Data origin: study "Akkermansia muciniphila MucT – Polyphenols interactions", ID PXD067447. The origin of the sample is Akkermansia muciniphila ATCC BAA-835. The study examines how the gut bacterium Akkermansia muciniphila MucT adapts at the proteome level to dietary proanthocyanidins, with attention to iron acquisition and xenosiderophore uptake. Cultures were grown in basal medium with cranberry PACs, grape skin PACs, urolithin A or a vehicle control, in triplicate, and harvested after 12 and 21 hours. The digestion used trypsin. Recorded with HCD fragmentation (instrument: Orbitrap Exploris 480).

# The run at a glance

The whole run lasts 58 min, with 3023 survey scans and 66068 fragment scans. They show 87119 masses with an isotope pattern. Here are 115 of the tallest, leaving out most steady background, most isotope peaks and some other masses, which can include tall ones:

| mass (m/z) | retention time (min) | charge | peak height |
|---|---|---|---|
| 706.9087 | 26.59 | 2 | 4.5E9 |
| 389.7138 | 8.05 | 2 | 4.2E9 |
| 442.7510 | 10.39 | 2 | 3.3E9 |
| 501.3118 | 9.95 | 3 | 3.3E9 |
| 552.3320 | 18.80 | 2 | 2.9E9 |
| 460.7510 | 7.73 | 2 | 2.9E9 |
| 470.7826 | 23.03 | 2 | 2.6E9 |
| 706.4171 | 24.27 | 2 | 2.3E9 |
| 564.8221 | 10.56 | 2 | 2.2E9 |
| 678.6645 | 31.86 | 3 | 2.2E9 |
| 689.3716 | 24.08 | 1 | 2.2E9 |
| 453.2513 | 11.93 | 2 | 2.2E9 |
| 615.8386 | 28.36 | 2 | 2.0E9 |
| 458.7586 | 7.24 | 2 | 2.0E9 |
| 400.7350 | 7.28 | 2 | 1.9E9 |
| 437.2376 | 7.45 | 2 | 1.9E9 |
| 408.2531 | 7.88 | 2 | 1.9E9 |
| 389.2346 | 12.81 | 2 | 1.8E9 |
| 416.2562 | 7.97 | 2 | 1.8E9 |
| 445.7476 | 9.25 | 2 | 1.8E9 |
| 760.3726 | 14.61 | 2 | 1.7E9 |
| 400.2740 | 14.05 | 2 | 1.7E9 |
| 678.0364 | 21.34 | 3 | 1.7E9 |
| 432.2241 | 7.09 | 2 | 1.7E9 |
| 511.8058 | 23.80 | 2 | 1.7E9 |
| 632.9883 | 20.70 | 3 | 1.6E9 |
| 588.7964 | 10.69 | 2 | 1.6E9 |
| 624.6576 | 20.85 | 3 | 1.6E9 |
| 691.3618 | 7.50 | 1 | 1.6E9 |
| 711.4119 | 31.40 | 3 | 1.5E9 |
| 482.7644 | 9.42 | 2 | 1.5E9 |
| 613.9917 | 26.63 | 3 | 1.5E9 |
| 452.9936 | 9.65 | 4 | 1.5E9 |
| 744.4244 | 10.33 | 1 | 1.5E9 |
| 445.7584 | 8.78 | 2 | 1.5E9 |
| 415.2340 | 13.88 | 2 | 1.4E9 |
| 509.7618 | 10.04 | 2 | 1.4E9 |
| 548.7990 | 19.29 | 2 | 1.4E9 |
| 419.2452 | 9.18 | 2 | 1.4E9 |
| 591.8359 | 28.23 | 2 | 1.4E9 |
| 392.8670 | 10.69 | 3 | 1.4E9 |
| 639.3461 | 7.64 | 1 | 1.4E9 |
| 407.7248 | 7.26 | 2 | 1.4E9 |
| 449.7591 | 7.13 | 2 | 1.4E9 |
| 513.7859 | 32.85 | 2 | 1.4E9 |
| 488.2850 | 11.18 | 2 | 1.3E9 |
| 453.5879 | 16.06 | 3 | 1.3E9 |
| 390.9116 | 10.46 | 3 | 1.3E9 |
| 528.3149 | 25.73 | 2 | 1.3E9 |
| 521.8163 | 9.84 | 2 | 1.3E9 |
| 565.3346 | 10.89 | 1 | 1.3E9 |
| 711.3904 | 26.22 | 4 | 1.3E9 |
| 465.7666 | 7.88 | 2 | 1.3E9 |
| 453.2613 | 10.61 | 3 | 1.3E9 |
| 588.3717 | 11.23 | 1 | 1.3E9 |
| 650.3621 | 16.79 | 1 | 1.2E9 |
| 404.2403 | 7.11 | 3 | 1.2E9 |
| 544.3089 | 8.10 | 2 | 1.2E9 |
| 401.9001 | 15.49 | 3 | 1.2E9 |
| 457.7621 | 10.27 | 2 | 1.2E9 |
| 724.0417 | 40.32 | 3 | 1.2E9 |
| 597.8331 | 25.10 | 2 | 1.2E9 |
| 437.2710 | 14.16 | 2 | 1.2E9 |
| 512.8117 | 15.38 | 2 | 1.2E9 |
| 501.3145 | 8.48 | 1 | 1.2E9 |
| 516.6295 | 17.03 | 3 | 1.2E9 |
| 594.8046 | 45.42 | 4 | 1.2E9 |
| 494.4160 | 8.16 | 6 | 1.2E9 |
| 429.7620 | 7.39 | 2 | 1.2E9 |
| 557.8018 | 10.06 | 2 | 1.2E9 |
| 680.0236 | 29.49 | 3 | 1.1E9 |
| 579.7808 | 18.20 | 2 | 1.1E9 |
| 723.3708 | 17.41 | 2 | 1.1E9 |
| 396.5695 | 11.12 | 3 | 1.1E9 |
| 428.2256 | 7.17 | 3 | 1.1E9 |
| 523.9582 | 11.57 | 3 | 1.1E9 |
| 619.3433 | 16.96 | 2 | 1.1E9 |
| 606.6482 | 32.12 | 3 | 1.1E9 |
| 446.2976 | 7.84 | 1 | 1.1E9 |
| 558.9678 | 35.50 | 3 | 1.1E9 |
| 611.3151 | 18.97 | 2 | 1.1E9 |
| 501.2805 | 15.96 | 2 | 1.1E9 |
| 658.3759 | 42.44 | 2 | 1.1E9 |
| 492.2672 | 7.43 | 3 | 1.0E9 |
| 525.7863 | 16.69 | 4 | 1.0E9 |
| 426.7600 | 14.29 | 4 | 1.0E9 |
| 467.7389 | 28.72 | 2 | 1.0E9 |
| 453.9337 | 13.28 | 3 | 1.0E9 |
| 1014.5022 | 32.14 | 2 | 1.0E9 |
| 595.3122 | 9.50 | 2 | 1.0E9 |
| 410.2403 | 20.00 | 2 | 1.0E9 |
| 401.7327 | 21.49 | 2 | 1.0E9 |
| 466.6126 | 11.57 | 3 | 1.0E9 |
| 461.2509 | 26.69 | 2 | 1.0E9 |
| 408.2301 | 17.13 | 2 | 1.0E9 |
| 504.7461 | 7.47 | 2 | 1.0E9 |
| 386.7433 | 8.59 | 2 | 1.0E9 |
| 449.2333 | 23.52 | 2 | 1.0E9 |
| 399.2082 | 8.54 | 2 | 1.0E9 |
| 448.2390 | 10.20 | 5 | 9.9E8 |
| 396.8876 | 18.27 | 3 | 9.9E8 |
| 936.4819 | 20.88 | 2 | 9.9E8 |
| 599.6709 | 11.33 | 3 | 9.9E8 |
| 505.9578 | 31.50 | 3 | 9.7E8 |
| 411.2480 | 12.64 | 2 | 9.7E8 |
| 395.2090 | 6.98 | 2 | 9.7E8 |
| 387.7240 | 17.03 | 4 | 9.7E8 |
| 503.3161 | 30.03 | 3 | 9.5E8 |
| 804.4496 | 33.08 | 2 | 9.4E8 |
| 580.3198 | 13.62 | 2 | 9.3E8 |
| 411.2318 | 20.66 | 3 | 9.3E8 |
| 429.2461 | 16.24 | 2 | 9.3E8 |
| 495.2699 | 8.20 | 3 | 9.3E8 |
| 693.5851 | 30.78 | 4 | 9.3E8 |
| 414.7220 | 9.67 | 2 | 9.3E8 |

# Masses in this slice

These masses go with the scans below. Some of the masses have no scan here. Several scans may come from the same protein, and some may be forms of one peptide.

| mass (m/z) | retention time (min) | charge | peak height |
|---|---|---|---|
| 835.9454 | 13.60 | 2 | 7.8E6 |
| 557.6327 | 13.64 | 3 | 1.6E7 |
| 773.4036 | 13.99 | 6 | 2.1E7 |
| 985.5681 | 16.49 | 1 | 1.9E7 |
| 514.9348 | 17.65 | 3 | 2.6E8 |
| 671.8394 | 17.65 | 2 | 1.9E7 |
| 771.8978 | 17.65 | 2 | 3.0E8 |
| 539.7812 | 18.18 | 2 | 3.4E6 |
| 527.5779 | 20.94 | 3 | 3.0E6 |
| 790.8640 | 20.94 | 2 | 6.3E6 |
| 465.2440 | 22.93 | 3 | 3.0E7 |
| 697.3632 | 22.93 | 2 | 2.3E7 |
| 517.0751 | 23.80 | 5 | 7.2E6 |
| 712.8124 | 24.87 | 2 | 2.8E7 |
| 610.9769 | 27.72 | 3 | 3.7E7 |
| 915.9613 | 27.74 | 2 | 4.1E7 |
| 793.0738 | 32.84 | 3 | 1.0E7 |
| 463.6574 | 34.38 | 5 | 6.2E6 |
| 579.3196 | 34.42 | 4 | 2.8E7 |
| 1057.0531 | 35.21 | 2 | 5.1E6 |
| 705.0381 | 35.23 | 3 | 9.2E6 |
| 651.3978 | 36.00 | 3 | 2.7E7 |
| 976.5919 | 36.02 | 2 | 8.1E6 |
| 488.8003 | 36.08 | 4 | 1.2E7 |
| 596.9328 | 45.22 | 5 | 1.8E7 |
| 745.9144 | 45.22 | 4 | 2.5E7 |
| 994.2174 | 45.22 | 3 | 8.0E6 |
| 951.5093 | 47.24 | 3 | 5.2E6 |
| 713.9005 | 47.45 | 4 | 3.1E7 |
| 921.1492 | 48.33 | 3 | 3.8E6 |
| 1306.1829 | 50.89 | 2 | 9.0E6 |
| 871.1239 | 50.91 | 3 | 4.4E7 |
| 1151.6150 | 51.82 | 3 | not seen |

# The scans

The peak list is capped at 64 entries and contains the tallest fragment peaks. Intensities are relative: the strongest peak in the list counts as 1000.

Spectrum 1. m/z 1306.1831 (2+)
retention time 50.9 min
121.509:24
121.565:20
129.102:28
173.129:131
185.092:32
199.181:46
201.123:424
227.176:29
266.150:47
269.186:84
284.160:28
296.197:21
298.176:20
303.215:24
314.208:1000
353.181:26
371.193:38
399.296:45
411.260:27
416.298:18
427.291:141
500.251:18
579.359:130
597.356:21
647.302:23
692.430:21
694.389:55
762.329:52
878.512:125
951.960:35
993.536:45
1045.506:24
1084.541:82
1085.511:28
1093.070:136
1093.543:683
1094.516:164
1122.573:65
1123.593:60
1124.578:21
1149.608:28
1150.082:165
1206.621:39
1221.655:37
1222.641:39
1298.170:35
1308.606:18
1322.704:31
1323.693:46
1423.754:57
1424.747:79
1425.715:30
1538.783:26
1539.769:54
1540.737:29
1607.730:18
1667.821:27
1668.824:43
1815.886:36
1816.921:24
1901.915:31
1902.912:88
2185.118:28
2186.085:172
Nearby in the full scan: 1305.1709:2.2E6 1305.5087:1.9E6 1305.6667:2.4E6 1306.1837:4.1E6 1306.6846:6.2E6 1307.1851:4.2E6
Annotated peaks: 314.21 b3, 201.12 b2, 427.29 b4, 173.13 a2, 579.36 y4, 878.51 y7, 1424.75 y12 M+1, 1122.57 y9, 1423.75 y12, 694.39 y5, 266.15 internal PSV-H2O, 199.18 internal II-CO, 399.30 a4, 993.54 y8, 1668.82 y14 M+1, 371.19 internal PSVS, 1221.66 y10, 185.09 internal PS, 1901.92 y16, 1322.70 y11, 227.18 internal II, 284.16 internal PSV, 129.10 y1-H2O, 1667.82 y14, 411.26 internal IIPS, 1538.78 y13, 303.22 y2, 647.30 internal PSVSFE, 692.43 b7-H2O, 296.20 b3-H2O, 298.18 internal IPS, 416.30 y3
Potential peptides:
  SIIIPSVSFEDTTVEDAIDYLRK (prob. 99%)
Source protein: Type II and III secretion system protein (Amuc_1098, B2UR39)

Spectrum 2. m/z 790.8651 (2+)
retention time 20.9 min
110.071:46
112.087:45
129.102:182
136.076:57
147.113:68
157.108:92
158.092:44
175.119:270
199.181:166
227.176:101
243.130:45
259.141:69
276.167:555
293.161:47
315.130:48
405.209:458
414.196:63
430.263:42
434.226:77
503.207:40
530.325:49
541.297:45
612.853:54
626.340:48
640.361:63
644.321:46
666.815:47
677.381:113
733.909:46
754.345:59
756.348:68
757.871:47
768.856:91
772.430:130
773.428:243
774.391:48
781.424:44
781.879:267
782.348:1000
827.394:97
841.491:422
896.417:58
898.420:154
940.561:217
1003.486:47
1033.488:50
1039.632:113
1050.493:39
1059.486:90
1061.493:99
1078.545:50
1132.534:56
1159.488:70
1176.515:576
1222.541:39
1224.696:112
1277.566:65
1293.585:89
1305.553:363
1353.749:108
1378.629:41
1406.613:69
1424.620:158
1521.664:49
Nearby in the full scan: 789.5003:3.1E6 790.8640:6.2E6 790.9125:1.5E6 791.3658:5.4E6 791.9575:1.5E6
Annotated peaks: 782.35 precursor-NH3^2+, 1176.52 b10, 276.17 y2, 405.21 y3, 1305.55 b11, 175.12 y1, 1424.62 y12, 898.42 b8, 1061.49 b9, 827.39 b7, 157.11 y1-H2O, 1059.49 y9, 1293.59 y11, 1159.49 b10-NH3, 1406.61 b12, 259.14 y2-NH3, 756.35 b6, 1277.57 a11, 414.20 b7^2+, 754.35 y6, 896.42 y8, 136.08 imm. Y, 1033.49 a9, 112.09 imm. R-NH3, 158.09 y1-NH3, 503.21 y4-NH3, 1222.54 y10
Potential peptides:
  RMAYYAAAYDETR (prob. 99%)
Source protein: Type II and III secretion system protein (Amuc_1098, B2UR39)
Probably co-isolated: LIEGQVVPERVNVK, charge 2, m/z 790.46; its peaks: 147.11 y1, 227.18 b2, 541.30 b5, 841.49 y7, 940.56 y8, 1039.63 y9, 1353.75 y12

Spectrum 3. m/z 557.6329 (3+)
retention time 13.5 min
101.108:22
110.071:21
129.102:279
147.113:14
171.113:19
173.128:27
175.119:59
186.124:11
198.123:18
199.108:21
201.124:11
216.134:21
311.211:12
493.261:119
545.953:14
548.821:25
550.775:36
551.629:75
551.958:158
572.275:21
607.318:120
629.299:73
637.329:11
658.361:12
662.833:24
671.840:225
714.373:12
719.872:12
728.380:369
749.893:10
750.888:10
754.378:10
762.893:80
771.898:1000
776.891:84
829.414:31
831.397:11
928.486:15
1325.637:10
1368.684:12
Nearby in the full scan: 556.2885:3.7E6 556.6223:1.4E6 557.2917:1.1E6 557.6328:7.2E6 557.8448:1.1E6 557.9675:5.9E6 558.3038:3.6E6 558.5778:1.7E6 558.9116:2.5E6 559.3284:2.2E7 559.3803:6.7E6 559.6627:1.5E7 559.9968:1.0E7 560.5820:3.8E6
Annotated peaks: 771.90 y14^2+, 671.84 y12^2+, 551.96 precursor-NH3^3+, 607.32 y11^2+, 493.26 y9^2+, 762.89 y14-H2O^2+, 551.63 precursor-H2O^3+, 629.30 y6, 175.12 y1, 550.78 y10^2+, 829.41 y8, 173.13 internal SI-CO, 662.83 y12-H2O^2+, 101.11 a1, 199.11 b2-NH3, 572.28 y5, 216.13 b2, 198.12 b2-H2O, 719.87 y13-NH3^2+, 311.21 b3-H2O, 201.12 internal SI, 1325.64 y12-NH3
Potential peptides:
  KSIELDRTVGPNGER (prob. 98%)
Source protein: Type II and III secretion system protein (Amuc_1098, B2UR39)

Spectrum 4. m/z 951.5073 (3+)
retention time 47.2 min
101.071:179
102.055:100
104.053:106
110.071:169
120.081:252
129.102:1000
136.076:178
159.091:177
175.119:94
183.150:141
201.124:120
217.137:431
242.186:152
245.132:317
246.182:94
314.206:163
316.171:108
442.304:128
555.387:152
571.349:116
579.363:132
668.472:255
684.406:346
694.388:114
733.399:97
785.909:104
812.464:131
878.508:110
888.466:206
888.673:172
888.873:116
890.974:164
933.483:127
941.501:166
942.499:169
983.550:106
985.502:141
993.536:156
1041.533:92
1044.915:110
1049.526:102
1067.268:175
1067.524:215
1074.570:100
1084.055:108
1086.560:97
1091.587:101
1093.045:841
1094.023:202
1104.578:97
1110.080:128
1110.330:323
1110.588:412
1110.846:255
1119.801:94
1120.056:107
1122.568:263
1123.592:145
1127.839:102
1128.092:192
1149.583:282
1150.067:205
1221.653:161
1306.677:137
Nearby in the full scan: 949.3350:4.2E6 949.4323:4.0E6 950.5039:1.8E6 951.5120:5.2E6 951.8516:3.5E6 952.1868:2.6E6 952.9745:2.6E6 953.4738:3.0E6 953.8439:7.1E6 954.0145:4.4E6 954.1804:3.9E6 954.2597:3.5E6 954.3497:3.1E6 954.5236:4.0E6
Against scan 1, this peptide measures about 241.15 Da heavier. Shared peaks include that scan's y4, y5, y7, y8, y9 and y10.
Annotated peaks: 129.10 y1-H2O, 1093.05 y19^2+, 1149.58 y20^2+, 1122.57 y9, 668.47 b6, 120.08 imm. F, 136.08 imm. Y, 314.21 internal SII, 1221.65 y10, 993.54 y8, 555.39 b5, 242.19 b2, 579.36 y4, 442.30 b4, 694.39 y5, 878.51 y7, 102.06 imm. E, 1104.58 y9-H2O
Potential peptides:
  LKSIIIPSVSFEDTTVEDAIDYLRK (prob. 90%)
Source protein: Type II and III secretion system protein (Amuc_1098, B2UR39)

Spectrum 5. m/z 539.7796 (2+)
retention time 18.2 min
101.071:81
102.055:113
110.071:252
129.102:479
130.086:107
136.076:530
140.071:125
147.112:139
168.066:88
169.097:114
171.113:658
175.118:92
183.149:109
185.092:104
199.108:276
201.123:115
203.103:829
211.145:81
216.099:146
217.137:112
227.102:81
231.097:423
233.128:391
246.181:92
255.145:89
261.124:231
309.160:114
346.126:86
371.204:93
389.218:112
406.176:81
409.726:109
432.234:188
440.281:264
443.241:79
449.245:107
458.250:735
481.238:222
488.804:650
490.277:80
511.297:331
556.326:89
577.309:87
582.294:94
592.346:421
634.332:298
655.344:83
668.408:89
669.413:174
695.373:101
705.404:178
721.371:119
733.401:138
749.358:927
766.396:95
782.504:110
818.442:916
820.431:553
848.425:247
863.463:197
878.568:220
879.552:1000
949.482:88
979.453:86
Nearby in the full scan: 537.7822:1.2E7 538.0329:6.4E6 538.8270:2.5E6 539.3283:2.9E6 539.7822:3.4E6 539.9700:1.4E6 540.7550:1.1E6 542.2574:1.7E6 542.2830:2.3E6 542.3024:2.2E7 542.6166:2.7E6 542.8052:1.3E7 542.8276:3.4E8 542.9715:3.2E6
Annotated peaks: 110.07 imm. H, 481.24 y4, 863.46 y8, 432.23 y8^2+, 216.10 b2, 102.06 imm. E, 695.37 b7, 582.29 y5, 255.15 y2
Potential peptides:
  TNPALTPEHV (prob. 85%)
Source protein: Type II and III secretion system protein (Amuc_1098, B2UR39)

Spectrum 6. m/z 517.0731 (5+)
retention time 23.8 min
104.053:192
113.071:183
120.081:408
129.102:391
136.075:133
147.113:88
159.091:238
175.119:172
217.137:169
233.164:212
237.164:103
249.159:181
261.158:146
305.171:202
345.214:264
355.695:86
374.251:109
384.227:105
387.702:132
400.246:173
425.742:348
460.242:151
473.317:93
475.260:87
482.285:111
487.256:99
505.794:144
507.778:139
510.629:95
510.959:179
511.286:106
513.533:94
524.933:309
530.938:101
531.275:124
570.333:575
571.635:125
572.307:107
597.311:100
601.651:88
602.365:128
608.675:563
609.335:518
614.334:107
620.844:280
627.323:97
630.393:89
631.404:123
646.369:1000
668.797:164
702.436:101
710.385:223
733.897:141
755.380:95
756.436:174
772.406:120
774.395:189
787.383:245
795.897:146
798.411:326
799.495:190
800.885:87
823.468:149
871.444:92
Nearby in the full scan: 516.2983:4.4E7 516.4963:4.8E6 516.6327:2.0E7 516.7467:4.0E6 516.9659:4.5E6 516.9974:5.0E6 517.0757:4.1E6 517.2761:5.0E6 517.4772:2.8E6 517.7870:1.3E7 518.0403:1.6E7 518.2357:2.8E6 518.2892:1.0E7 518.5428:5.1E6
Annotated peaks: 609.34 y5, 129.10 y1-H2O, 787.38 b13-NH3^2+, 710.39 y6, 305.17 y5^2+, 104.05 imm. M, 823.47 y7, 795.90 b13^2+, 136.08 imm. Y, 531.28 b13^3+ M+1, 530.94 b13^3+, 147.11 y1, 355.70 y6^2+
Potential peptides:
  QTLEYMKDPIRTNPALTPEHVK (prob. 60%)
Source protein: Type II and III secretion system protein (Amuc_1098, B2UR39), if the peptide is right

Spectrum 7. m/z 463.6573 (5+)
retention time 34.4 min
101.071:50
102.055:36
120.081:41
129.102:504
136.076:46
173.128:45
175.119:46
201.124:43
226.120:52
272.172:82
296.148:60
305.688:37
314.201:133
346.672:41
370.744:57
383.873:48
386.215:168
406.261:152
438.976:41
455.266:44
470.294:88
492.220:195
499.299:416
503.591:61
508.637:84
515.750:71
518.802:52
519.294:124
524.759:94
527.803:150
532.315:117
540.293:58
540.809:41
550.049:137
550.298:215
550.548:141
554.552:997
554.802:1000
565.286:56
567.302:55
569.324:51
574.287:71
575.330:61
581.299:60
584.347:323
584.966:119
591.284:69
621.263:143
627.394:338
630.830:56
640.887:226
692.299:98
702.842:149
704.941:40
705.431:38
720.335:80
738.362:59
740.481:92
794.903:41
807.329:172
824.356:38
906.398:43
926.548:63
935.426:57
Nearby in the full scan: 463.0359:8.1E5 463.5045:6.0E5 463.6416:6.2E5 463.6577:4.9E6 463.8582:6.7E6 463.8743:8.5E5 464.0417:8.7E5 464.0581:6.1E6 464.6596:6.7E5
Annotated peaks: 129.10 a2, 499.30 y4, 627.39 y5, 584.35 y10^2+, 640.89 y11^2+, 492.22 internal GRYD, 386.22 y3, 406.26 y7^2+, 527.80 y9^2+, 314.20 y5^2+, 519.29 y9-NH3^2+, 532.32 y14^3+, 740.48 y6, 470.29 y12^3+, 508.64 y13^3+, 272.17 y2, 720.34 b6, 574.29 b10^2+, 591.28 b5, 926.55 y8, 575.33 y15^3+, 296.15 b5^2+, 370.74 y6^2+, 565.29 b10-H2O^2+, 630.83 b11^2+, 518.80 y9-H2O^2+, 101.07 imm. Q, 175.12 y1, 136.08 imm. Y, 455.27 y8-NH3^2+, 906.40 b8, 704.94 y12^2+, 305.69 y5-NH3^2+, 102.06 imm. E
Potential peptides:
  VGRYDEADKLLQDAIKLNPR (prob. 99%)
Source protein: Type II and III secretion system protein (Amuc_1098, B2UR39)

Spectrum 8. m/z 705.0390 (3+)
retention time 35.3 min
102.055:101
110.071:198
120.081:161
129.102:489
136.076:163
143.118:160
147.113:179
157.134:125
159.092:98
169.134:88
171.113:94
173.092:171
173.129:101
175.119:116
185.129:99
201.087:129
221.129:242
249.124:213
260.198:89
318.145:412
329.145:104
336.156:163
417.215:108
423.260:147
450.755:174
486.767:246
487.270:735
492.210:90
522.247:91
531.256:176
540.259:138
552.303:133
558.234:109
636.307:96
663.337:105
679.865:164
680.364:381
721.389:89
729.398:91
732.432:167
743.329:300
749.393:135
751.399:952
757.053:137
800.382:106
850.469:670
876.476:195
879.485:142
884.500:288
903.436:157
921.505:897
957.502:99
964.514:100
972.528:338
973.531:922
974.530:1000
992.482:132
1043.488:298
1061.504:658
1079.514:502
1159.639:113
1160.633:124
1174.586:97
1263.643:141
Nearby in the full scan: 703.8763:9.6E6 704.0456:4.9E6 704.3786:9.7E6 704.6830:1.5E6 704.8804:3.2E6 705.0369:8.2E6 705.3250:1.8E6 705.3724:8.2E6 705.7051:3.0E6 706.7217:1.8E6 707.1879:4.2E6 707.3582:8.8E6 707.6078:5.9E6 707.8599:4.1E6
Annotated peaks: 751.40 y6, 921.51 y8, 850.47 y7, 1061.50 b11-H2O, 1079.51 b11, 129.10 y1-H2O, 680.36 y5, 110.07 imm. H, 147.11 y1, 531.26 b11-H2O^2+, 173.09 a2, 136.08 imm. Y, 143.12 internal IG-CO, 903.44 b9-H2O, 423.26 y3, 1263.64 b13, 540.26 b11^2+, 749.39 b7, 552.30 y4, 992.48 b10, 201.09 b2, 157.13 internal AI-CO, 663.34 y5-NH3, 329.15 internal AQE, 102.06 a1, 185.13 internal AI, 1174.59 b12-H2O, 636.31 b6, 171.11 internal IG, 492.21 internal AQEY, 260.20 y2
Potential peptides:
  EAIANHIGDASIAVAQEYIK (prob. 99%)
Source protein: Type II and III secretion system protein (Amuc_1098, B2UR39)

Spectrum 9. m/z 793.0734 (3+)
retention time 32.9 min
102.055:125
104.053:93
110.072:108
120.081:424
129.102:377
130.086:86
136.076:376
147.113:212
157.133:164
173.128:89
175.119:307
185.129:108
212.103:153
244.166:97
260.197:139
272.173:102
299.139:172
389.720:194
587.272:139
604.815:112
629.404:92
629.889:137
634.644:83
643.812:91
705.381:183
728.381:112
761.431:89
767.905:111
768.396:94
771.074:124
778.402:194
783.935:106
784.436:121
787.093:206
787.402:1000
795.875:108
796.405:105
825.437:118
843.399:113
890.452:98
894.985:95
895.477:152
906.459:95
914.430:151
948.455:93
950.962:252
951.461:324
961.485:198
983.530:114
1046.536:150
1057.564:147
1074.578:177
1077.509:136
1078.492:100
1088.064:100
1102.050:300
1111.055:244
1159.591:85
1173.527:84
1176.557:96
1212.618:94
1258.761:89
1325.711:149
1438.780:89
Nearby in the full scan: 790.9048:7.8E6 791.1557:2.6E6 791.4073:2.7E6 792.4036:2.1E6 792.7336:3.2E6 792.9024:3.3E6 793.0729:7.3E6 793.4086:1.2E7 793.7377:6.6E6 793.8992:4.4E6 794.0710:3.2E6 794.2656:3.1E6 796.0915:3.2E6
Annotated peaks: 787.40 precursor-NH3^3+, 136.08 imm. Y, 175.12 y1, 1102.05 b19^2+, 1111.06 y19^2+, 961.49 y8-NH3, 389.72 y6^2+, 1074.58 y9-NH3, 914.43 b8, 1046.54 y18^2+, 587.27 b10^2+, 102.06 imm. E, 843.40 b7, 890.45 y7-NH3, 104.05 imm. M, 643.81 b11^2+, 1173.53 b10
Potential peptides:
  REAQTQEAMQLLAEGRNLYR (prob. 90%)
Source protein: Type II and III secretion system protein (Amuc_1098, B2UR39)

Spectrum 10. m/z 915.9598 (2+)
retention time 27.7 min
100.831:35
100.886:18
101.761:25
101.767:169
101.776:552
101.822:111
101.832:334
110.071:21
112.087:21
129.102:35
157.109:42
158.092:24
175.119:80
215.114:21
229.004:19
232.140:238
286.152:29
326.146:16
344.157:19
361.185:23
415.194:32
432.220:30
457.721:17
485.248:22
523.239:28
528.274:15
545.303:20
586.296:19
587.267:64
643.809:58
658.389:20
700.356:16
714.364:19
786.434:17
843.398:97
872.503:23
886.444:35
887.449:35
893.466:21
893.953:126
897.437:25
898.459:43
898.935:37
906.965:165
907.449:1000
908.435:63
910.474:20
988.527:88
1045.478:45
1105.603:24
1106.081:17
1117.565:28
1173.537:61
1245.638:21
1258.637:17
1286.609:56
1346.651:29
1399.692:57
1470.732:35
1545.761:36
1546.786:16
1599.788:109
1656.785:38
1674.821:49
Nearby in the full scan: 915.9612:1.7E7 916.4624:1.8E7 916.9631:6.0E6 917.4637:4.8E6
Relative to scan 9, this peptide measures about 546.29 Da lighter. The peaks in common include that scan's b7, b10, b10^2+, b11^2+ and y1.
Annotated peaks: 907.45 precursor-NH3^2+, 232.14 y2, 906.97 precursor-H2O^2+, 1599.79 b14, 843.40 b7, 988.53 y9, 175.12 y1, 587.27 b10^2+, 1173.54 b10, 643.81 b11^2+, 1399.69 b12, 1286.61 b11, 1674.82 y15, 1045.48 b9, 157.11 y1-H2O, 1656.79 b15, 1545.76 y14, 1470.73 b13, 415.19 y4-NH3, 432.22 y4, 1346.65 y12, 286.15 b2, 523.24 b9^2+, 1117.57 y10, 158.09 y1-NH3, 361.19 y3, 485.25 b4, 112.09 imm. R-NH3, 1245.64 y11, 215.11 y2-NH3, 658.39 y6, 545.30 y5, 714.36 b6, 586.30 b5, 344.16 y3-NH3, 786.43 y7, 457.72 b8^2+, 700.36 b12^2+, 528.27 y5-NH3
Potential peptides:
  REAQTQEAMQLLAEGR (prob. 99%)
Source protein: Type II and III secretion system protein (Amuc_1098, B2UR39)

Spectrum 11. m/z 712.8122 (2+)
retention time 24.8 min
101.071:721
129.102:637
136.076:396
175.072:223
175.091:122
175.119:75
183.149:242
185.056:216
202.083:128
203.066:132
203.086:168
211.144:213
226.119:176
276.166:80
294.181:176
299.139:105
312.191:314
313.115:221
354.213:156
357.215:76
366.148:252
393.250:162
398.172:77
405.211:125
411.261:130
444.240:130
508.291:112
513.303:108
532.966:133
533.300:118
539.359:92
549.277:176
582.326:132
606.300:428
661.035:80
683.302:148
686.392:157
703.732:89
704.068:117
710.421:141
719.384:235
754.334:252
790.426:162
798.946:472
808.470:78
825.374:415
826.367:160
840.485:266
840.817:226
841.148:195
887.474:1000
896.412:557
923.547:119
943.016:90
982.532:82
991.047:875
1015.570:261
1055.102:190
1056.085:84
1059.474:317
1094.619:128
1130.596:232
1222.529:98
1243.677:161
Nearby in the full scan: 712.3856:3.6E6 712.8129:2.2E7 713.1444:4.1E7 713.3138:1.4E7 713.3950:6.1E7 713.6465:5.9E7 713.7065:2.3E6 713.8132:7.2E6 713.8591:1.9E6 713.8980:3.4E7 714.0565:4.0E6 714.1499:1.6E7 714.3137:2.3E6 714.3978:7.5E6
Compared with scan 2, this peptide measures about 156.11 Da lighter. Shared peaks include that scan's y1, y2, y3, y6, y8, y9 and y10.
Annotated peaks: 896.41 y8, 825.37 y7, 136.08 imm. Y, 1059.47 y9, 754.33 y6, 366.15 b3, 203.09 b2, 683.30 y5, 405.21 y3, 175.09 a2, 1222.53 y10, 276.17 y2, 398.17 internal AYY, 175.12 y1
Potential peptides:
  MAYYAAAYDETR (prob. 99%)
Source protein: Type II and III secretion system protein (Amuc_1098, B2UR39)
Probably co-isolated: DSQPLTVKPSSLPQKLDKPALGPNYR, charge 4, m/z 713.14; its peaks: 203.07 b2, 549.28 y4, 606.30 y5, 719.38 y6, 790.43 y7, 887.47 y8, 1015.57 y9, 1130.60 y10, 1243.68 y11

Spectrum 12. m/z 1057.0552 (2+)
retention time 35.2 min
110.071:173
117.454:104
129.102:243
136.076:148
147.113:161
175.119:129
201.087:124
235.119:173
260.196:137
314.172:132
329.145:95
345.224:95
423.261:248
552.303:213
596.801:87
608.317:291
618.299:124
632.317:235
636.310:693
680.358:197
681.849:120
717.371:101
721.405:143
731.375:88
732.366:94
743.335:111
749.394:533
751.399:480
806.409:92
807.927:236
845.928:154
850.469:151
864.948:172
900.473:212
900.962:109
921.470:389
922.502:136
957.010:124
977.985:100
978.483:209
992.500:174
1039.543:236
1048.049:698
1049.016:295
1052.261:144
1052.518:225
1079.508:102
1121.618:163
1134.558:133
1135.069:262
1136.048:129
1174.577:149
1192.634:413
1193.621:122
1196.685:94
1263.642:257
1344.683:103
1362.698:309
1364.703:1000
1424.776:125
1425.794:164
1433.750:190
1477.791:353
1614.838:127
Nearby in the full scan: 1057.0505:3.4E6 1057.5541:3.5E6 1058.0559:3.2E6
Same neutral mass as scan 8, in a different charge state and at about the same time. Shared peaks include scan 8's b13, y1, y2, y3, y4, y5, y6 and y7.
Annotated peaks: 1364.70 y13, 1048.05 precursor-H2O^2+, 636.31 b6, 749.39 b7, 751.40 y6, 1477.79 y14, 1362.70 b14, 608.32 a6, 1263.64 b13, 423.26 y3, 129.10 y1-H2O, 807.93 y15^2+, 632.32 b13^2+, 552.30 y4, 900.47 y17^2+, 680.36 y5, 1433.75 b15, 110.07 imm. H, 864.95 y16^2+, 1121.62 y10, 147.11 y1, 845.93 b17^2+, 850.47 y7, 1174.58 b12-H2O, 136.08 imm. Y, 260.20 y2, 314.17 b3, 1614.84 y15, 618.30 b6-H2O, 201.09 b2, 957.01 y18^2+, 681.85 b14^2+, 1344.68 b14-H2O, 1079.51 b11, 717.37 b15^2+, 329.15 internal AQE, 732.37 b7-NH3, 806.41 b8, 731.38 b7-H2O, 596.80 b12^2+
Potential peptides:
  EAIANHIGDASIAVAQEYIK (prob. 99%)
Source protein: Type II and III secretion system protein (Amuc_1098, B2UR39)

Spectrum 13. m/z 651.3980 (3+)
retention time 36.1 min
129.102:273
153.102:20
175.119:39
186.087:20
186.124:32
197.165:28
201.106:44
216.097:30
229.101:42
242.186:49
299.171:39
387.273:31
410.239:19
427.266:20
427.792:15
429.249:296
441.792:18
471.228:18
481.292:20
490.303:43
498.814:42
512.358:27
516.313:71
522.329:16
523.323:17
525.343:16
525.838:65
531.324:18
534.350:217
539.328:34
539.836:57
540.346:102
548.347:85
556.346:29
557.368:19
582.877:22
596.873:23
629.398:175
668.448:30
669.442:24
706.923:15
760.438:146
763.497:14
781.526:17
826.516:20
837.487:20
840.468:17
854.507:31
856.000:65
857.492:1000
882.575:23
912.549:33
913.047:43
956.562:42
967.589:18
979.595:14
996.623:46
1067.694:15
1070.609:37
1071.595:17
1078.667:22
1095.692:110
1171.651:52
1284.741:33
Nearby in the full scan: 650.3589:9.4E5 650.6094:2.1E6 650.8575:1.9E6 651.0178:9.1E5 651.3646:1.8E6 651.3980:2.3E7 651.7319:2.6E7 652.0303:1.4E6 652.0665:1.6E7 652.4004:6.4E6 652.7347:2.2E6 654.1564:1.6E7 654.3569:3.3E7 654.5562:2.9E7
Annotated peaks: 857.49 y7, 429.25 y7^2+, 629.40 y5, 760.44 y6, 1095.69 b10, 540.35 b5, 548.35 b10^2+, 516.31 y4, 856.00 y15^2+, 539.84 b10-NH3^2+, 1171.65 y10, 242.19 b2, 996.62 b9, 201.11 internal PM-CO, 490.30 b9-NH3^2+, 913.05 y16^2+ M+1, 956.56 y8, 498.81 b9^2+, 229.10 internal PM, 175.12 y1, 299.17 internal IGQ, 1070.61 y9, 912.55 y16^2+, 1284.74 y11, 387.27 y3, 216.10 internal TN, 668.45 b6, 512.36 a5, 882.58 b8, 596.87 b11^2+, 1078.67 b10-NH3, 186.09 internal GQ, 427.27 b4, 410.24 b4-NH3, 441.79 b8^2+, 471.23 internal PMLE, 840.47 y7-NH3, 523.32 b5-NH3, 781.53 b7, 706.92 y12^2+, 1067.69 a10, 979.60 b9-NH3
Potential peptides:
  KIGQLKLTNVPMLEVLR (prob. 99%)
Source protein: Type II and III secretion system protein (Amuc_1098, B2UR39)

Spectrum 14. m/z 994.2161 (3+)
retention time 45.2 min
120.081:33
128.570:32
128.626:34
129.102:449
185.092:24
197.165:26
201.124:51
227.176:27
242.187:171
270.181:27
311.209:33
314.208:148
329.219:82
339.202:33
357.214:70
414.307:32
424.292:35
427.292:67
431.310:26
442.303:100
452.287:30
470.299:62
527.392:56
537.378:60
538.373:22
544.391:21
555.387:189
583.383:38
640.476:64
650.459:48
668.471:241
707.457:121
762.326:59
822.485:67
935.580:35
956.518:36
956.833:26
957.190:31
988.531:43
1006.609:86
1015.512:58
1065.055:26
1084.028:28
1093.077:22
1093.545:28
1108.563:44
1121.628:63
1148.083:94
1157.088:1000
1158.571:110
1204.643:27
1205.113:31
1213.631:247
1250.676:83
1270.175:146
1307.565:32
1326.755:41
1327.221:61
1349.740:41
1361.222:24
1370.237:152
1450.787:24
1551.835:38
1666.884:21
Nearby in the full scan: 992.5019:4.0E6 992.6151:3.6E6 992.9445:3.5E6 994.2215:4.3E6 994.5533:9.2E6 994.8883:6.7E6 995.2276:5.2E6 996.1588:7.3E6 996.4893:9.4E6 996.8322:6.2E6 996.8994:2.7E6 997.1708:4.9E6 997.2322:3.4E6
Against scan 4, the neutral mass is about 128.13 Da heavier. Shared peaks include that scan's b2, b4, b5 and b6. Moved by the same mass, divided by the ion's charge: that scan's y9 to 1250.68 (y10 here), y19^2+ to 1157.09 (y20^2+ here), y20^2+ to 1213.63 (y21^2+ here).
Annotated peaks: 1157.09 y20^2+, 129.10 y1-H2O, 1213.63 y21^2+, 668.47 b6, 555.39 b5, 242.19 b2, 1370.24 y24^2+, 314.21 internal SII, 1270.18 y22^2+, 707.46 y5, 442.30 b4, 1148.08 y20-H2O^2+, 1006.61 y8, 1250.68 y10, 329.22 b3, 822.49 y6, 427.29 internal SIII, 640.48 a6, 1121.63 y9, 537.38 b5-H2O, 1015.51 y17^2+, 527.39 a5, 201.12 internal SI, 650.46 b6-H2O, 1108.56 y19^2+, 988.53 precursor-NH3^3+, 1349.74 y11, 1551.84 y13, 956.52 y25^3+, 424.29 b4-H2O, 935.58 y7, 120.08 imm. F, 311.21 b3-H2O, 414.31 a4, 1205.11 y21-NH3^2+, 1204.64 y21-H2O^2+, 227.18 internal II, 431.31 y3, 1065.06 y18^2+, 1450.79 y12, 185.09 internal PS, 1361.22 y24-H2O^2+, 544.39 y4, 1666.88 y14
Potential peptides:
  LKSIIIPSVSFEDTTVEDAIDYLRKK (prob. 99%)
Source protein: Type II and III secretion system protein (Amuc_1098, B2UR39)

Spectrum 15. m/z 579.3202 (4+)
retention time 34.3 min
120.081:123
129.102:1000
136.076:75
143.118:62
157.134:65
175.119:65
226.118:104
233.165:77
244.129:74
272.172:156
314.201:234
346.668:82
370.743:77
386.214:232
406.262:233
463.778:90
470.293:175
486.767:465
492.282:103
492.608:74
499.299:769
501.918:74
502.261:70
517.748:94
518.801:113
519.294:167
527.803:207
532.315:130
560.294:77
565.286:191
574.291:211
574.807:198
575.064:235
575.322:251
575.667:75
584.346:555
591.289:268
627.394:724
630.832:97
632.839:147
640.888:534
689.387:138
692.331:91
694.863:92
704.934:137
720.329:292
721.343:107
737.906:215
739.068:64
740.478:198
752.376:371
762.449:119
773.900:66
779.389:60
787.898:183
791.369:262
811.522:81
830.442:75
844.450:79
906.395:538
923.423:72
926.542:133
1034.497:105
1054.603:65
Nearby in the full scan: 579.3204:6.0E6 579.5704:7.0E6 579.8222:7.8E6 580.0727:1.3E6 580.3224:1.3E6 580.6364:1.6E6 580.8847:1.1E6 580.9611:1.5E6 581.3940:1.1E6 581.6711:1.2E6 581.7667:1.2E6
Same neutral mass as scan 7, in a different charge state and at about the same time. The peaks in common include scan 7's y7^2+, y8, y9^2+, y10^2+, y11^2+, y12^2+, y12^3+ and y14^3+.
Annotated peaks: 129.10 a2, 499.30 y4, 627.39 y5, 584.35 y10^2+, 906.40 b8, 640.89 y11^2+, 752.38 b13^2+, 720.33 b6, 591.29 b5, 791.37 b7, 575.06 precursor-NH3^4+, 314.20 y5^2+, 406.26 y7^2+, 386.21 y3, 574.29 b10^2+, 527.80 y9^2+, 740.48 y6, 565.29 b10-H2O^2+, 787.90 b14^2+, 470.29 y12^3+, 519.29 y9-NH3^2+, 272.17 y2, 704.93 y12^2+, 926.54 y8, 532.32 y14^3+, 762.45 y13^2+, 518.80 y9-H2O^2+, 1034.50 b9, 630.83 b11^2+, 517.75 b9^2+, 694.86 b12^2+, 463.78 y8^2+, 811.52 y7, 370.74 y6^2+, 136.08 imm. Y, 501.92 b13^3+, 244.13 internal DK, 175.12 y1, 1054.60 y9, 739.07 y19^3+
Potential peptides:
  VGRYDEADKLLQDAIKLNPR (prob. 99%)
Source protein: Type II and III secretion system protein (Amuc_1098, B2UR39)

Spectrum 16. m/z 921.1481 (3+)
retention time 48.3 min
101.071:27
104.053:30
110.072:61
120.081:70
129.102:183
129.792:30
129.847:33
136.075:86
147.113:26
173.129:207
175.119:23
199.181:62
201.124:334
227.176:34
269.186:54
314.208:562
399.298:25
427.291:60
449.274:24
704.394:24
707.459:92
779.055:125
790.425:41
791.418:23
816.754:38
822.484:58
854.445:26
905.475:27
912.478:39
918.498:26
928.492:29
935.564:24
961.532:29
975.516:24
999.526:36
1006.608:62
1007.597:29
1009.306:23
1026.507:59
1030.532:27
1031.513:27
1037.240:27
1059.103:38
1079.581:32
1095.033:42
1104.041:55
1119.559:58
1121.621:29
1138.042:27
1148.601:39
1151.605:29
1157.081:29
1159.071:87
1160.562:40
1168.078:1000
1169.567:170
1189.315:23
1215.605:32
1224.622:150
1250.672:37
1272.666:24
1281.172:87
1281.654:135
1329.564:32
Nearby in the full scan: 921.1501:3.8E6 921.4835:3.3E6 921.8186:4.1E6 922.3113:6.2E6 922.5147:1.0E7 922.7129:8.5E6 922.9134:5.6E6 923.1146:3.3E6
Compared with scan 1, this peptide measures about 150.07 Da heavier. Shared peaks include scan 1's b2, b3 and b4.
Annotated peaks: 1168.08 y20^2+, 314.21 b3, 201.12 b2, 173.13 a2, 129.10 y1-H2O, 1224.62 y21^2+, 707.46 y5, 1281.17 y22^2+, 1159.07 y20-H2O^2+, 136.08 imm. Y, 120.08 imm. F, 199.18 internal II-CO, 1006.61 y8, 427.29 b4, 1026.51 y17^2+, 822.48 y6, 1119.56 y19^2+, 816.75 y21^3+, 1250.67 y10, 227.18 internal II, 1215.61 y21-H2O^2+, 1121.62 y9, 147.11 y1, 854.45 y22^3+, 399.30 a4, 935.56 y7
Potential peptides:
  SIIIPSVSFEDTTVEDAIDYLRKK with a sodium ion in place of a proton (+21.982 Da); the site is not settled (prob. 90%)
Source protein: Type II and III secretion system protein (Amuc_1098, B2UR39)

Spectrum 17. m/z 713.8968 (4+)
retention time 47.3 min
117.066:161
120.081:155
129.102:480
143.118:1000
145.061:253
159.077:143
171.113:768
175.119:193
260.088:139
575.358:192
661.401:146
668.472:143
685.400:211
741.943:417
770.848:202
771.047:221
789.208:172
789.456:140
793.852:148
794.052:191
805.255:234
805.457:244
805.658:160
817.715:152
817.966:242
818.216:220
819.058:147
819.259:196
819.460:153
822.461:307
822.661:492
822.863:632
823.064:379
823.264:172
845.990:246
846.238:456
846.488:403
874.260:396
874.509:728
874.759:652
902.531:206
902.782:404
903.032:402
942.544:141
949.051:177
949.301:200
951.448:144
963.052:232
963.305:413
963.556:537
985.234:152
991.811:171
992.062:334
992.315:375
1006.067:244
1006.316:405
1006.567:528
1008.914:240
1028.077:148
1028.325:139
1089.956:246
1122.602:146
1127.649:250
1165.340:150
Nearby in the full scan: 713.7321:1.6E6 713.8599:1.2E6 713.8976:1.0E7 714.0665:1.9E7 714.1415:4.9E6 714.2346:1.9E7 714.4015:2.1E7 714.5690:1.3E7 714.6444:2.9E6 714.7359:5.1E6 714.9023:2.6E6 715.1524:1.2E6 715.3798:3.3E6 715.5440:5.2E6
Annotated peaks: 129.10 y1-H2O, 120.08 imm. F, 951.45 y16^2+, 668.47 b6, 789.46 y6-H2O
Potential peptides:
  LKSIIIPSVSFEDTTVEDAIDYLRK (prob. 60%)
Source protein: Type II and III secretion system protein (Amuc_1098, B2UR39), if the peptide is right

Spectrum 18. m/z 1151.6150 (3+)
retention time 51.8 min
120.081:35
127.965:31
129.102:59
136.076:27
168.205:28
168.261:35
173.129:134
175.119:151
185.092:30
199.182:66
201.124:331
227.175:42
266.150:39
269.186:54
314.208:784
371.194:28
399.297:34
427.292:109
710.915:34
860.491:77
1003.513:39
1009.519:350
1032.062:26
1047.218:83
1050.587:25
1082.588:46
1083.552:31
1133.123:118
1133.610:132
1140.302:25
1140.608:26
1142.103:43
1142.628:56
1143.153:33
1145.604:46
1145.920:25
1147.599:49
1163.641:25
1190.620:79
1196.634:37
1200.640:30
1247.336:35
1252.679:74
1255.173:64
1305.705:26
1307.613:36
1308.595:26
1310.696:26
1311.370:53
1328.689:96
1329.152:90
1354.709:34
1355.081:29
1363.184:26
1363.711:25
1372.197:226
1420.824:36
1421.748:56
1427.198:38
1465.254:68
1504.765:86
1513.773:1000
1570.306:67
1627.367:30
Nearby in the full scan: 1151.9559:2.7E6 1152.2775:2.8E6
Against scan 1, the neutral mass is about 841.47 Da heavier. The peaks in common include that scan's b2, b3 and b4. Moved by the same mass: that scan's y4 to 1420.82 (y11 here).
Annotated peaks: 1513.77 y26^2+, 314.21 b3, 201.12 b2, 1372.20 y23^2+, 175.12 y1, 173.13 a2, 1133.12 y19^2+, 427.29 b4, 1328.69 y22^2+, 1504.77 y26-H2O^2+, 1047.22 y27^3+, 1190.62 y20^2+, 860.49 y7, 1465.25 y25^2+, 1570.31 y27^2+, 199.18 internal II-CO, 1421.75 y24^2+, 1145.60 precursor-H2O^3+, 1082.59 y18^2+, 227.18 internal II, 1420.82 y11, 120.08 imm. F, 710.92 y11^2+, 399.30 a4, 185.09 internal PS, 371.19 internal PSVS, 136.08 imm. Y, 1032.06 y17^2+, 1363.18 y23-H2O^2+, 1145.92 precursor-NH3^3+
Potential peptides:
  SIIIPSVSFEDTTVEDAIDYLRKKSIELDR (prob. 90%)
Source protein: Type II and III secretion system protein (Amuc_1098, B2UR39)

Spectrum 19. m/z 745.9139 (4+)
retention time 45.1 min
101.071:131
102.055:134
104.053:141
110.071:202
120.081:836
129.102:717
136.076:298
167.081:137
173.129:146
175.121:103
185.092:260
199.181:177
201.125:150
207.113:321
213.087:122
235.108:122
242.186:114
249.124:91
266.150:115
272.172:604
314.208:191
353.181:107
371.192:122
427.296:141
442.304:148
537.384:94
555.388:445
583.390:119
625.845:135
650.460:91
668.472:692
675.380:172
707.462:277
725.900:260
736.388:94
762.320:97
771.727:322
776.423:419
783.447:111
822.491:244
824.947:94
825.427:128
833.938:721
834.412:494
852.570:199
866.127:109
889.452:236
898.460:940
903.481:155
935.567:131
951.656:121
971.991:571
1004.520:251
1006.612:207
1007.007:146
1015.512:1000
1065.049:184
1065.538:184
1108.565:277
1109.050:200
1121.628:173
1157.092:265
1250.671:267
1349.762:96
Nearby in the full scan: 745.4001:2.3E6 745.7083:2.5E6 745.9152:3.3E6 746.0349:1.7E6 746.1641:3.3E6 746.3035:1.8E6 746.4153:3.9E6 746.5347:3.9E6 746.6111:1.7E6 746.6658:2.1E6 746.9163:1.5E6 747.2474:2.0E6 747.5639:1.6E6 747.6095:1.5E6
The same neutral mass as scan 14, in a different charge state and at about the same time. Shared peaks include that scan's y8, y9, y10, y11, y17^2+, y18^2+, y19^2+ and y20^2+.
Annotated peaks: 1015.51 y17^2+, 898.46 y15^2+, 120.08 imm. F, 833.94 y14^2+, 129.10 y1-H2O, 668.47 b6, 971.99 y16^2+, 555.39 b5, 776.42 y13^2+, 771.73 y20^3+, 207.11 internal SF-CO, 136.08 imm. Y, 1108.57 y19^2+, 707.46 y5, 1250.67 y10, 1157.09 y20^2+, 185.09 internal PS, 725.90 y12^2+, 822.49 y6, 889.45 y15-H2O^2+, 1006.61 y8, 852.57 b8, 314.21 internal SII, 1065.05 y18^2+, 1121.63 y9, 675.38 y11^2+, 201.13 internal SI, 442.30 b4, 173.13 internal SI-CO, 1007.01 y17-NH3^2+, 427.30 internal SIII, 167.08 internal PS-H2O, 625.85 y10^2+, 102.06 imm. E, 935.57 y7, 825.43 y14-NH3^2+, 371.19 internal PSVS, 235.11 internal SF, 242.19 b2, 1349.76 y11, 537.38 b5-H2O, 650.46 b6-H2O
Potential peptides:
  LKSIIIPSVSFEDTTVEDAIDYLRKK (prob. 99%)
Source protein: Type II and III secretion system protein (Amuc_1098, B2UR39)

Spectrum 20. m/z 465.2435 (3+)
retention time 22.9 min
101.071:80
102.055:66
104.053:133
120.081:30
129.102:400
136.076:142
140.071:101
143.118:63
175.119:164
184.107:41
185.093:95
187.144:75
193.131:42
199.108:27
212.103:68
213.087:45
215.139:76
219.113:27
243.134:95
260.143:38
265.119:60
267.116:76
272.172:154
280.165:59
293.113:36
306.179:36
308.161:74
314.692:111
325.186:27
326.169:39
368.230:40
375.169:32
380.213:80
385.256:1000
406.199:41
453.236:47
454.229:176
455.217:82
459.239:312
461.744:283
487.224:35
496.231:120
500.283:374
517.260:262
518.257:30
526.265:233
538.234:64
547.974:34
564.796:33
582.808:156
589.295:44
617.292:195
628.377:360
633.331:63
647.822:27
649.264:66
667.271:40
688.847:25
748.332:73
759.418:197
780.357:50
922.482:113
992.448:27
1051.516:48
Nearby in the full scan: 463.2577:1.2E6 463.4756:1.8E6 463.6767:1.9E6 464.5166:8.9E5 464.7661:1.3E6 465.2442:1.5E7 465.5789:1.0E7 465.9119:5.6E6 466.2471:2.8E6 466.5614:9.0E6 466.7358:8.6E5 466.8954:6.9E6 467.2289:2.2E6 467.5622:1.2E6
Annotated peaks: 385.26 y3, 500.28 y4, 628.38 y5, 459.24 precursor-H2O^3+, 461.74 y7^2+, 517.26 y8-H2O^2+, 526.27 y8^2+, 759.42 y6, 617.29 b5-H2O, 454.23 b4-H2O, 175.12 y1, 582.81 y9^2+, 136.08 imm. Y, 104.05 imm. M, 496.23 b8-H2O^2+, 922.48 y7, 314.69 y5^2+, 243.13 internal LE, 455.22 b4-NH3, 380.21 y6^2+, 101.07 a1, 215.14 internal TL, 187.14 internal TL-CO, 748.33 b6-H2O, 212.10 b2-H2O, 102.06 imm. E, 538.23 internal YMKD, 633.33 y10^2+, 265.12 internal EY-CO, 1051.52 y8, 453.24 y7-NH3^2+, 213.09 b2-NH3, 193.13 y3^2+, 406.20 internal LEY, 368.23 y3-NH3, 326.17 b3-NH3, 260.14 internal MK, 306.18 y5-NH3^2+, 293.11 internal EY, 375.17 internal MKD, 992.45 b8-NH3, 325.19 b3-H2O
Potential peptides:
  QTLEYMKDPIR (prob. 99%)
Source protein: Type II and III secretion system protein (Amuc_1098, B2UR39)

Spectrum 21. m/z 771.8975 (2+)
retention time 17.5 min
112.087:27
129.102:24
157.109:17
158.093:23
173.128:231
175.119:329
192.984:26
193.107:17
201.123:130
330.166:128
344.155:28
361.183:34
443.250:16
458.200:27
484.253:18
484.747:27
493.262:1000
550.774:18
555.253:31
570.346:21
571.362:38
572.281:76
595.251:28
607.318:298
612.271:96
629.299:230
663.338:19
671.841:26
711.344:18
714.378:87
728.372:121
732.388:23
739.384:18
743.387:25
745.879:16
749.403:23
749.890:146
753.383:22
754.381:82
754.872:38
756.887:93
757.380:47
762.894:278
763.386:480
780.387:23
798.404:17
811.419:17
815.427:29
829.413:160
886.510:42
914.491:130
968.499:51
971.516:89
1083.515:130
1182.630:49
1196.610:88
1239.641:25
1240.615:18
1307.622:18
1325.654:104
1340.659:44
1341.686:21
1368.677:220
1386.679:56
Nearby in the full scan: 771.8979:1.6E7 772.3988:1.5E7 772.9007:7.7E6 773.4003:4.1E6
Compared with scan 3, this peptide measures about 128.10 Da lighter. Recurring here: scan 3's y1, y5, y6, y8, y9^2+, y10^2+, y11^2+ and y12^2+.
Annotated peaks: 493.26 y9^2+, 763.39 precursor-NH3^2+, 175.12 y1, 607.32 y11^2+, 762.89 precursor-H2O^2+, 173.13 a2, 629.30 y6, 1368.68 b13, 829.41 y8, 201.12 b2, 1083.52 y10-NH3, 914.49 b8, 330.17 b3, 728.37 y7, 1325.65 y12-NH3, 612.27 y6-NH3, 971.52 b9, 1196.61 y11-NH3, 714.38 b6, 572.28 y5, 968.50 y9-NH3, 361.18 y3, 555.25 y5-NH3, 815.43 b7, 344.16 y3-NH3, 458.20 y4-NH3, 484.75 y9-NH3^2+, 112.09 imm. R-NH3, 671.84 y12^2+, 1239.64 b12, 158.09 y1-NH3, 550.77 y10^2+, 711.34 y7-NH3, 484.25 y9-H2O^2+, 798.40 b7-NH3, 157.11 y1-H2O, 443.25 b4
Potential peptides:
  SIELDRTVGPNGER (prob. 99%)
Source protein: Type II and III secretion system protein (Amuc_1098, B2UR39)

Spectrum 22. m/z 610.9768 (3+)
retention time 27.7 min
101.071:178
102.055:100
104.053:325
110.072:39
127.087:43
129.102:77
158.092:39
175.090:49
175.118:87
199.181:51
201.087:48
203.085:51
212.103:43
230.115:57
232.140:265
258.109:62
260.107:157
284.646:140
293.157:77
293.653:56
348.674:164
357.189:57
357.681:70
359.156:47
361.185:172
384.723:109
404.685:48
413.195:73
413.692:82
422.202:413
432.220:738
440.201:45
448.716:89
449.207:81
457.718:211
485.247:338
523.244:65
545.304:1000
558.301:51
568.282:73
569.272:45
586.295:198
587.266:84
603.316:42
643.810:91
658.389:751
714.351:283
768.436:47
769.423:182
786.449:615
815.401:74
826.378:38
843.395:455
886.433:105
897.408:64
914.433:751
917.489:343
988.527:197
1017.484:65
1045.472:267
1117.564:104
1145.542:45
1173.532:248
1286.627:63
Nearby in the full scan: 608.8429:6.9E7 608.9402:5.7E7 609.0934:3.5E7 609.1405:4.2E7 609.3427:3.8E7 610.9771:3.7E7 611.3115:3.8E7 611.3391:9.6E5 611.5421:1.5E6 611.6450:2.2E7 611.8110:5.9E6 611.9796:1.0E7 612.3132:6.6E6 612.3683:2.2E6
Same neutral mass as scan 10, at another charge and at about the same time. The peaks in common include scan 10's y2, y3, y4, y5, y6, y7, y9 and y10.
Annotated peaks: 545.30 y5, 658.39 y6, 914.43 b8, 432.22 y4, 786.45 y7, 843.40 b7, 422.20 b7^2+, 917.49 y8, 485.25 b4, 104.05 imm. M, 714.35 b6, 1045.47 b9, 232.14 y2, 1173.53 b10, 457.72 b8^2+, 586.30 b5, 988.53 y9, 769.42 y7-NH3, 101.07 imm. Q, 361.19 y3, 348.67 b6-H2O^2+, 260.11 internal MQ, 284.65 b5-H2O^2+, 384.72 y7-H2O^2+, 886.43 a8, 1117.56 y10, 102.06 imm. E, 643.81 b11^2+, 448.72 b8-H2O^2+, 175.12 y1, 587.27 b10^2+, 413.69 b7-NH3^2+, 449.21 b8-NH3^2+, 815.40 a7, 413.20 b7-H2O^2+, 568.28 b5-H2O, 357.68 b6^2+, 1017.48 a9, 523.24 b9^2+, 897.41 b8-NH3, 1286.63 b11, 258.11 internal QE, 357.19 b3, 230.12 internal QT, 293.65 b5^2+, 203.09 internal AM, 558.30 a5, 175.09 internal AM-CO, 201.09 internal EA, 768.44 y7-H2O, 359.16 internal TQE, 1145.54 a10, 569.27 b5-NH3, 212.10 internal QT-H2O, 158.09 y1-NH3, 826.38 b7-NH3
Potential peptides:
  REAQTQEAMQLLAEGR (prob. 99%)
Source protein: Type II and III secretion system protein (Amuc_1098, B2UR39)

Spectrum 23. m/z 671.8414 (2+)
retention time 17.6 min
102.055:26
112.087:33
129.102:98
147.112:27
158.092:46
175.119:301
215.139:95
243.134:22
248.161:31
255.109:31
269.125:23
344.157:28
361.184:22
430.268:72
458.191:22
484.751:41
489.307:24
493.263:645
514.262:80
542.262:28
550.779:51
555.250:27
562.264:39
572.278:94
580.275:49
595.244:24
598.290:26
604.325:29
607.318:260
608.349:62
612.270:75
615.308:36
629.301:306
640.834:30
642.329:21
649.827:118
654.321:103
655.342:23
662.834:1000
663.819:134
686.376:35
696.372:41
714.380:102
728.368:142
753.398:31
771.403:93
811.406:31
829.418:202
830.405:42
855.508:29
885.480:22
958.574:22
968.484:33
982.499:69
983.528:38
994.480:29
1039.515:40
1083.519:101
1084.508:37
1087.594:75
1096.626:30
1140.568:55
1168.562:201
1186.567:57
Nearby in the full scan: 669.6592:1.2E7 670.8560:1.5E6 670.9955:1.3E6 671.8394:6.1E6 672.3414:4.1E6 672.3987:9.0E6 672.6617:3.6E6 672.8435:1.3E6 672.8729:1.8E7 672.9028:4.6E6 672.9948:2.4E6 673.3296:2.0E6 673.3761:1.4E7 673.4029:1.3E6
Compared with scan 21, the neutral mass is about 200.11 Da lighter. The two peak together, so the shorter may have broken off the longer in the ion source. The peaks in common include that scan's y3, y5, y6, y7, y8, y9^2+, y10^2+ and y11^2+. Shifted by that mass: scan 21's b4 to 243.13 (b2 here), b6 to 514.26 (b4 here), b7 to 615.31 (b5 here), b8 to 714.38 (b6 here), b9 to 771.40 (b7 here).
Annotated peaks: 662.83 precursor-H2O^2+, 493.26 y9^2+, 629.30 y6, 175.12 y1, 607.32 y11^2+, 829.42 y8, 1168.56 b11, 728.37 y7, 714.38 b6, 1083.52 y10-NH3, 215.14 a2, 572.28 y5, 771.40 b7, 514.26 b4, 612.27 y6-NH3, 982.50 b9, 1140.57 a11, 550.78 y10^2+, 158.09 y1-NH3, 696.37 b6-H2O, 484.75 y9-NH3^2+, 1039.52 b10, 615.31 b5, 112.09 imm. R-NH3, 968.48 y9-NH3, 811.41 y8-H2O, 344.16 y3-NH3, 542.26 y10-NH3^2+, 555.25 y5-NH3, 102.06 a1, 598.29 b5-NH3, 269.13 internal GPN, 243.13 b2, 361.18 y3
Potential peptides:
  ELDRTVGPNGER (prob. 99%)
Source protein: Type II and III secretion system protein (Amuc_1098, B2UR39)

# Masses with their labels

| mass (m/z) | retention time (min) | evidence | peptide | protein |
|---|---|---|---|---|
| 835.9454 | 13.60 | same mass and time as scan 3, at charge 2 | KSIELDRTVGPNGER | Type II and III secretion system protein (B2UR39) |
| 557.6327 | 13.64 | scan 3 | KSIELDRTVGPNGER | Type II and III secretion system protein (B2UR39) |
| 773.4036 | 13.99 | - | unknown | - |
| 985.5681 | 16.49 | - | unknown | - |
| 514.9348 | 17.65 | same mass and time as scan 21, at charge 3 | SIELDRTVGPNGER | Type II and III secretion system protein (B2UR39) |
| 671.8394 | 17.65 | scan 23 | ELDRTVGPNGER | Type II and III secretion system protein (B2UR39) |
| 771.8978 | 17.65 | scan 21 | SIELDRTVGPNGER | Type II and III secretion system protein (B2UR39) |
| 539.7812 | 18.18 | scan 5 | TNPALTPEHV | Type II and III secretion system protein (B2UR39) |
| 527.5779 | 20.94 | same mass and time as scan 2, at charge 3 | RMAYYAAAYDETR | Type II and III secretion system protein (B2UR39) |
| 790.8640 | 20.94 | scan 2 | RMAYYAAAYDETR | Type II and III secretion system protein (B2UR39) |
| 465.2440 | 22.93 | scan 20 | QTLEYMKDPIR | Type II and III secretion system protein (B2UR39) |
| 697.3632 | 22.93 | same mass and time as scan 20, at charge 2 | QTLEYMKDPIR | Type II and III secretion system protein (B2UR39) |
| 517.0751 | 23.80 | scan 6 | QTLEYMKDPIRTNPALTPEHVK (uncertain) | Type II and III secretion system protein (B2UR39), if the peptide is right |
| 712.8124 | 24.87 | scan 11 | MAYYAAAYDETR | Type II and III secretion system protein (B2UR39) |
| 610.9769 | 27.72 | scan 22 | REAQTQEAMQLLAEGR | Type II and III secretion system protein (B2UR39) |
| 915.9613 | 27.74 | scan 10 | REAQTQEAMQLLAEGR | Type II and III secretion system protein (B2UR39) |
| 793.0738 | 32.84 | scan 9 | REAQTQEAMQLLAEGRNLYR | Type II and III secretion system protein (B2UR39) |
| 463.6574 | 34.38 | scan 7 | VGRYDEADKLLQDAIKLNPR | Type II and III secretion system protein (B2UR39) |
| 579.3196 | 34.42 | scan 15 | VGRYDEADKLLQDAIKLNPR | Type II and III secretion system protein (B2UR39) |
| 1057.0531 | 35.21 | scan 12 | EAIANHIGDASIAVAQEYIK | Type II and III secretion system protein (B2UR39) |
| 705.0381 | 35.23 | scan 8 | EAIANHIGDASIAVAQEYIK | Type II and III secretion system protein (B2UR39) |
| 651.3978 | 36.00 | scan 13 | KIGQLKLTNVPMLEVLR | Type II and III secretion system protein (B2UR39) |
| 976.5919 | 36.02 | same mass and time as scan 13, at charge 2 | KIGQLKLTNVPMLEVLR | Type II and III secretion system protein (B2UR39) |
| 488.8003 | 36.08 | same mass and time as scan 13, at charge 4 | KIGQLKLTNVPMLEVLR | Type II and III secretion system protein (B2UR39) |
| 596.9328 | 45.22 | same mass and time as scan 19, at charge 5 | LKSIIIPSVSFEDTTVEDAIDYLRKK | Type II and III secretion system protein (B2UR39) |
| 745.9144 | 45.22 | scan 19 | LKSIIIPSVSFEDTTVEDAIDYLRKK | Type II and III secretion system protein (B2UR39) |
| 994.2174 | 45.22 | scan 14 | LKSIIIPSVSFEDTTVEDAIDYLRKK | Type II and III secretion system protein (B2UR39) |
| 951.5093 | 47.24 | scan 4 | LKSIIIPSVSFEDTTVEDAIDYLRK | Type II and III secretion system protein (B2UR39) |
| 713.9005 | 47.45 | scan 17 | LKSIIIPSVSFEDTTVEDAIDYLRK (uncertain) | Type II and III secretion system protein (B2UR39), if the peptide is right |
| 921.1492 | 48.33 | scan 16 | SIIIPSVSFEDTTVEDAIDYLRKK, carrying a sodium ion in place of a proton (+21.982 Da) at an undetermined site | Type II and III secretion system protein (B2UR39) |
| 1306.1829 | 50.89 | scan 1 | SIIIPSVSFEDTTVEDAIDYLRK | Type II and III secretion system protein (B2UR39) |
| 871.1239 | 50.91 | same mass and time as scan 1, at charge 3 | SIIIPSVSFEDTTVEDAIDYLRK | Type II and III secretion system protein (B2UR39) |
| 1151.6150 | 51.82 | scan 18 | SIIIPSVSFEDTTVEDAIDYLRKKSIELDR | Type II and III secretion system protein (B2UR39) |

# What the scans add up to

- Scans 1, 2, 3, 4, 5, 7, 8, 9, 10, 11, 12, 13, 14, 15, 16, 18, 19, 20, 21, 22 and 23: 17 peptides of Type II and III secretion system protein (Amuc_1098, B2UR39). These scans cover residues 64-83, 112-151, 158-178, 231-243, 287-326 and 376-392 of its 907 residues. Scans 6 and 17 may belong here too.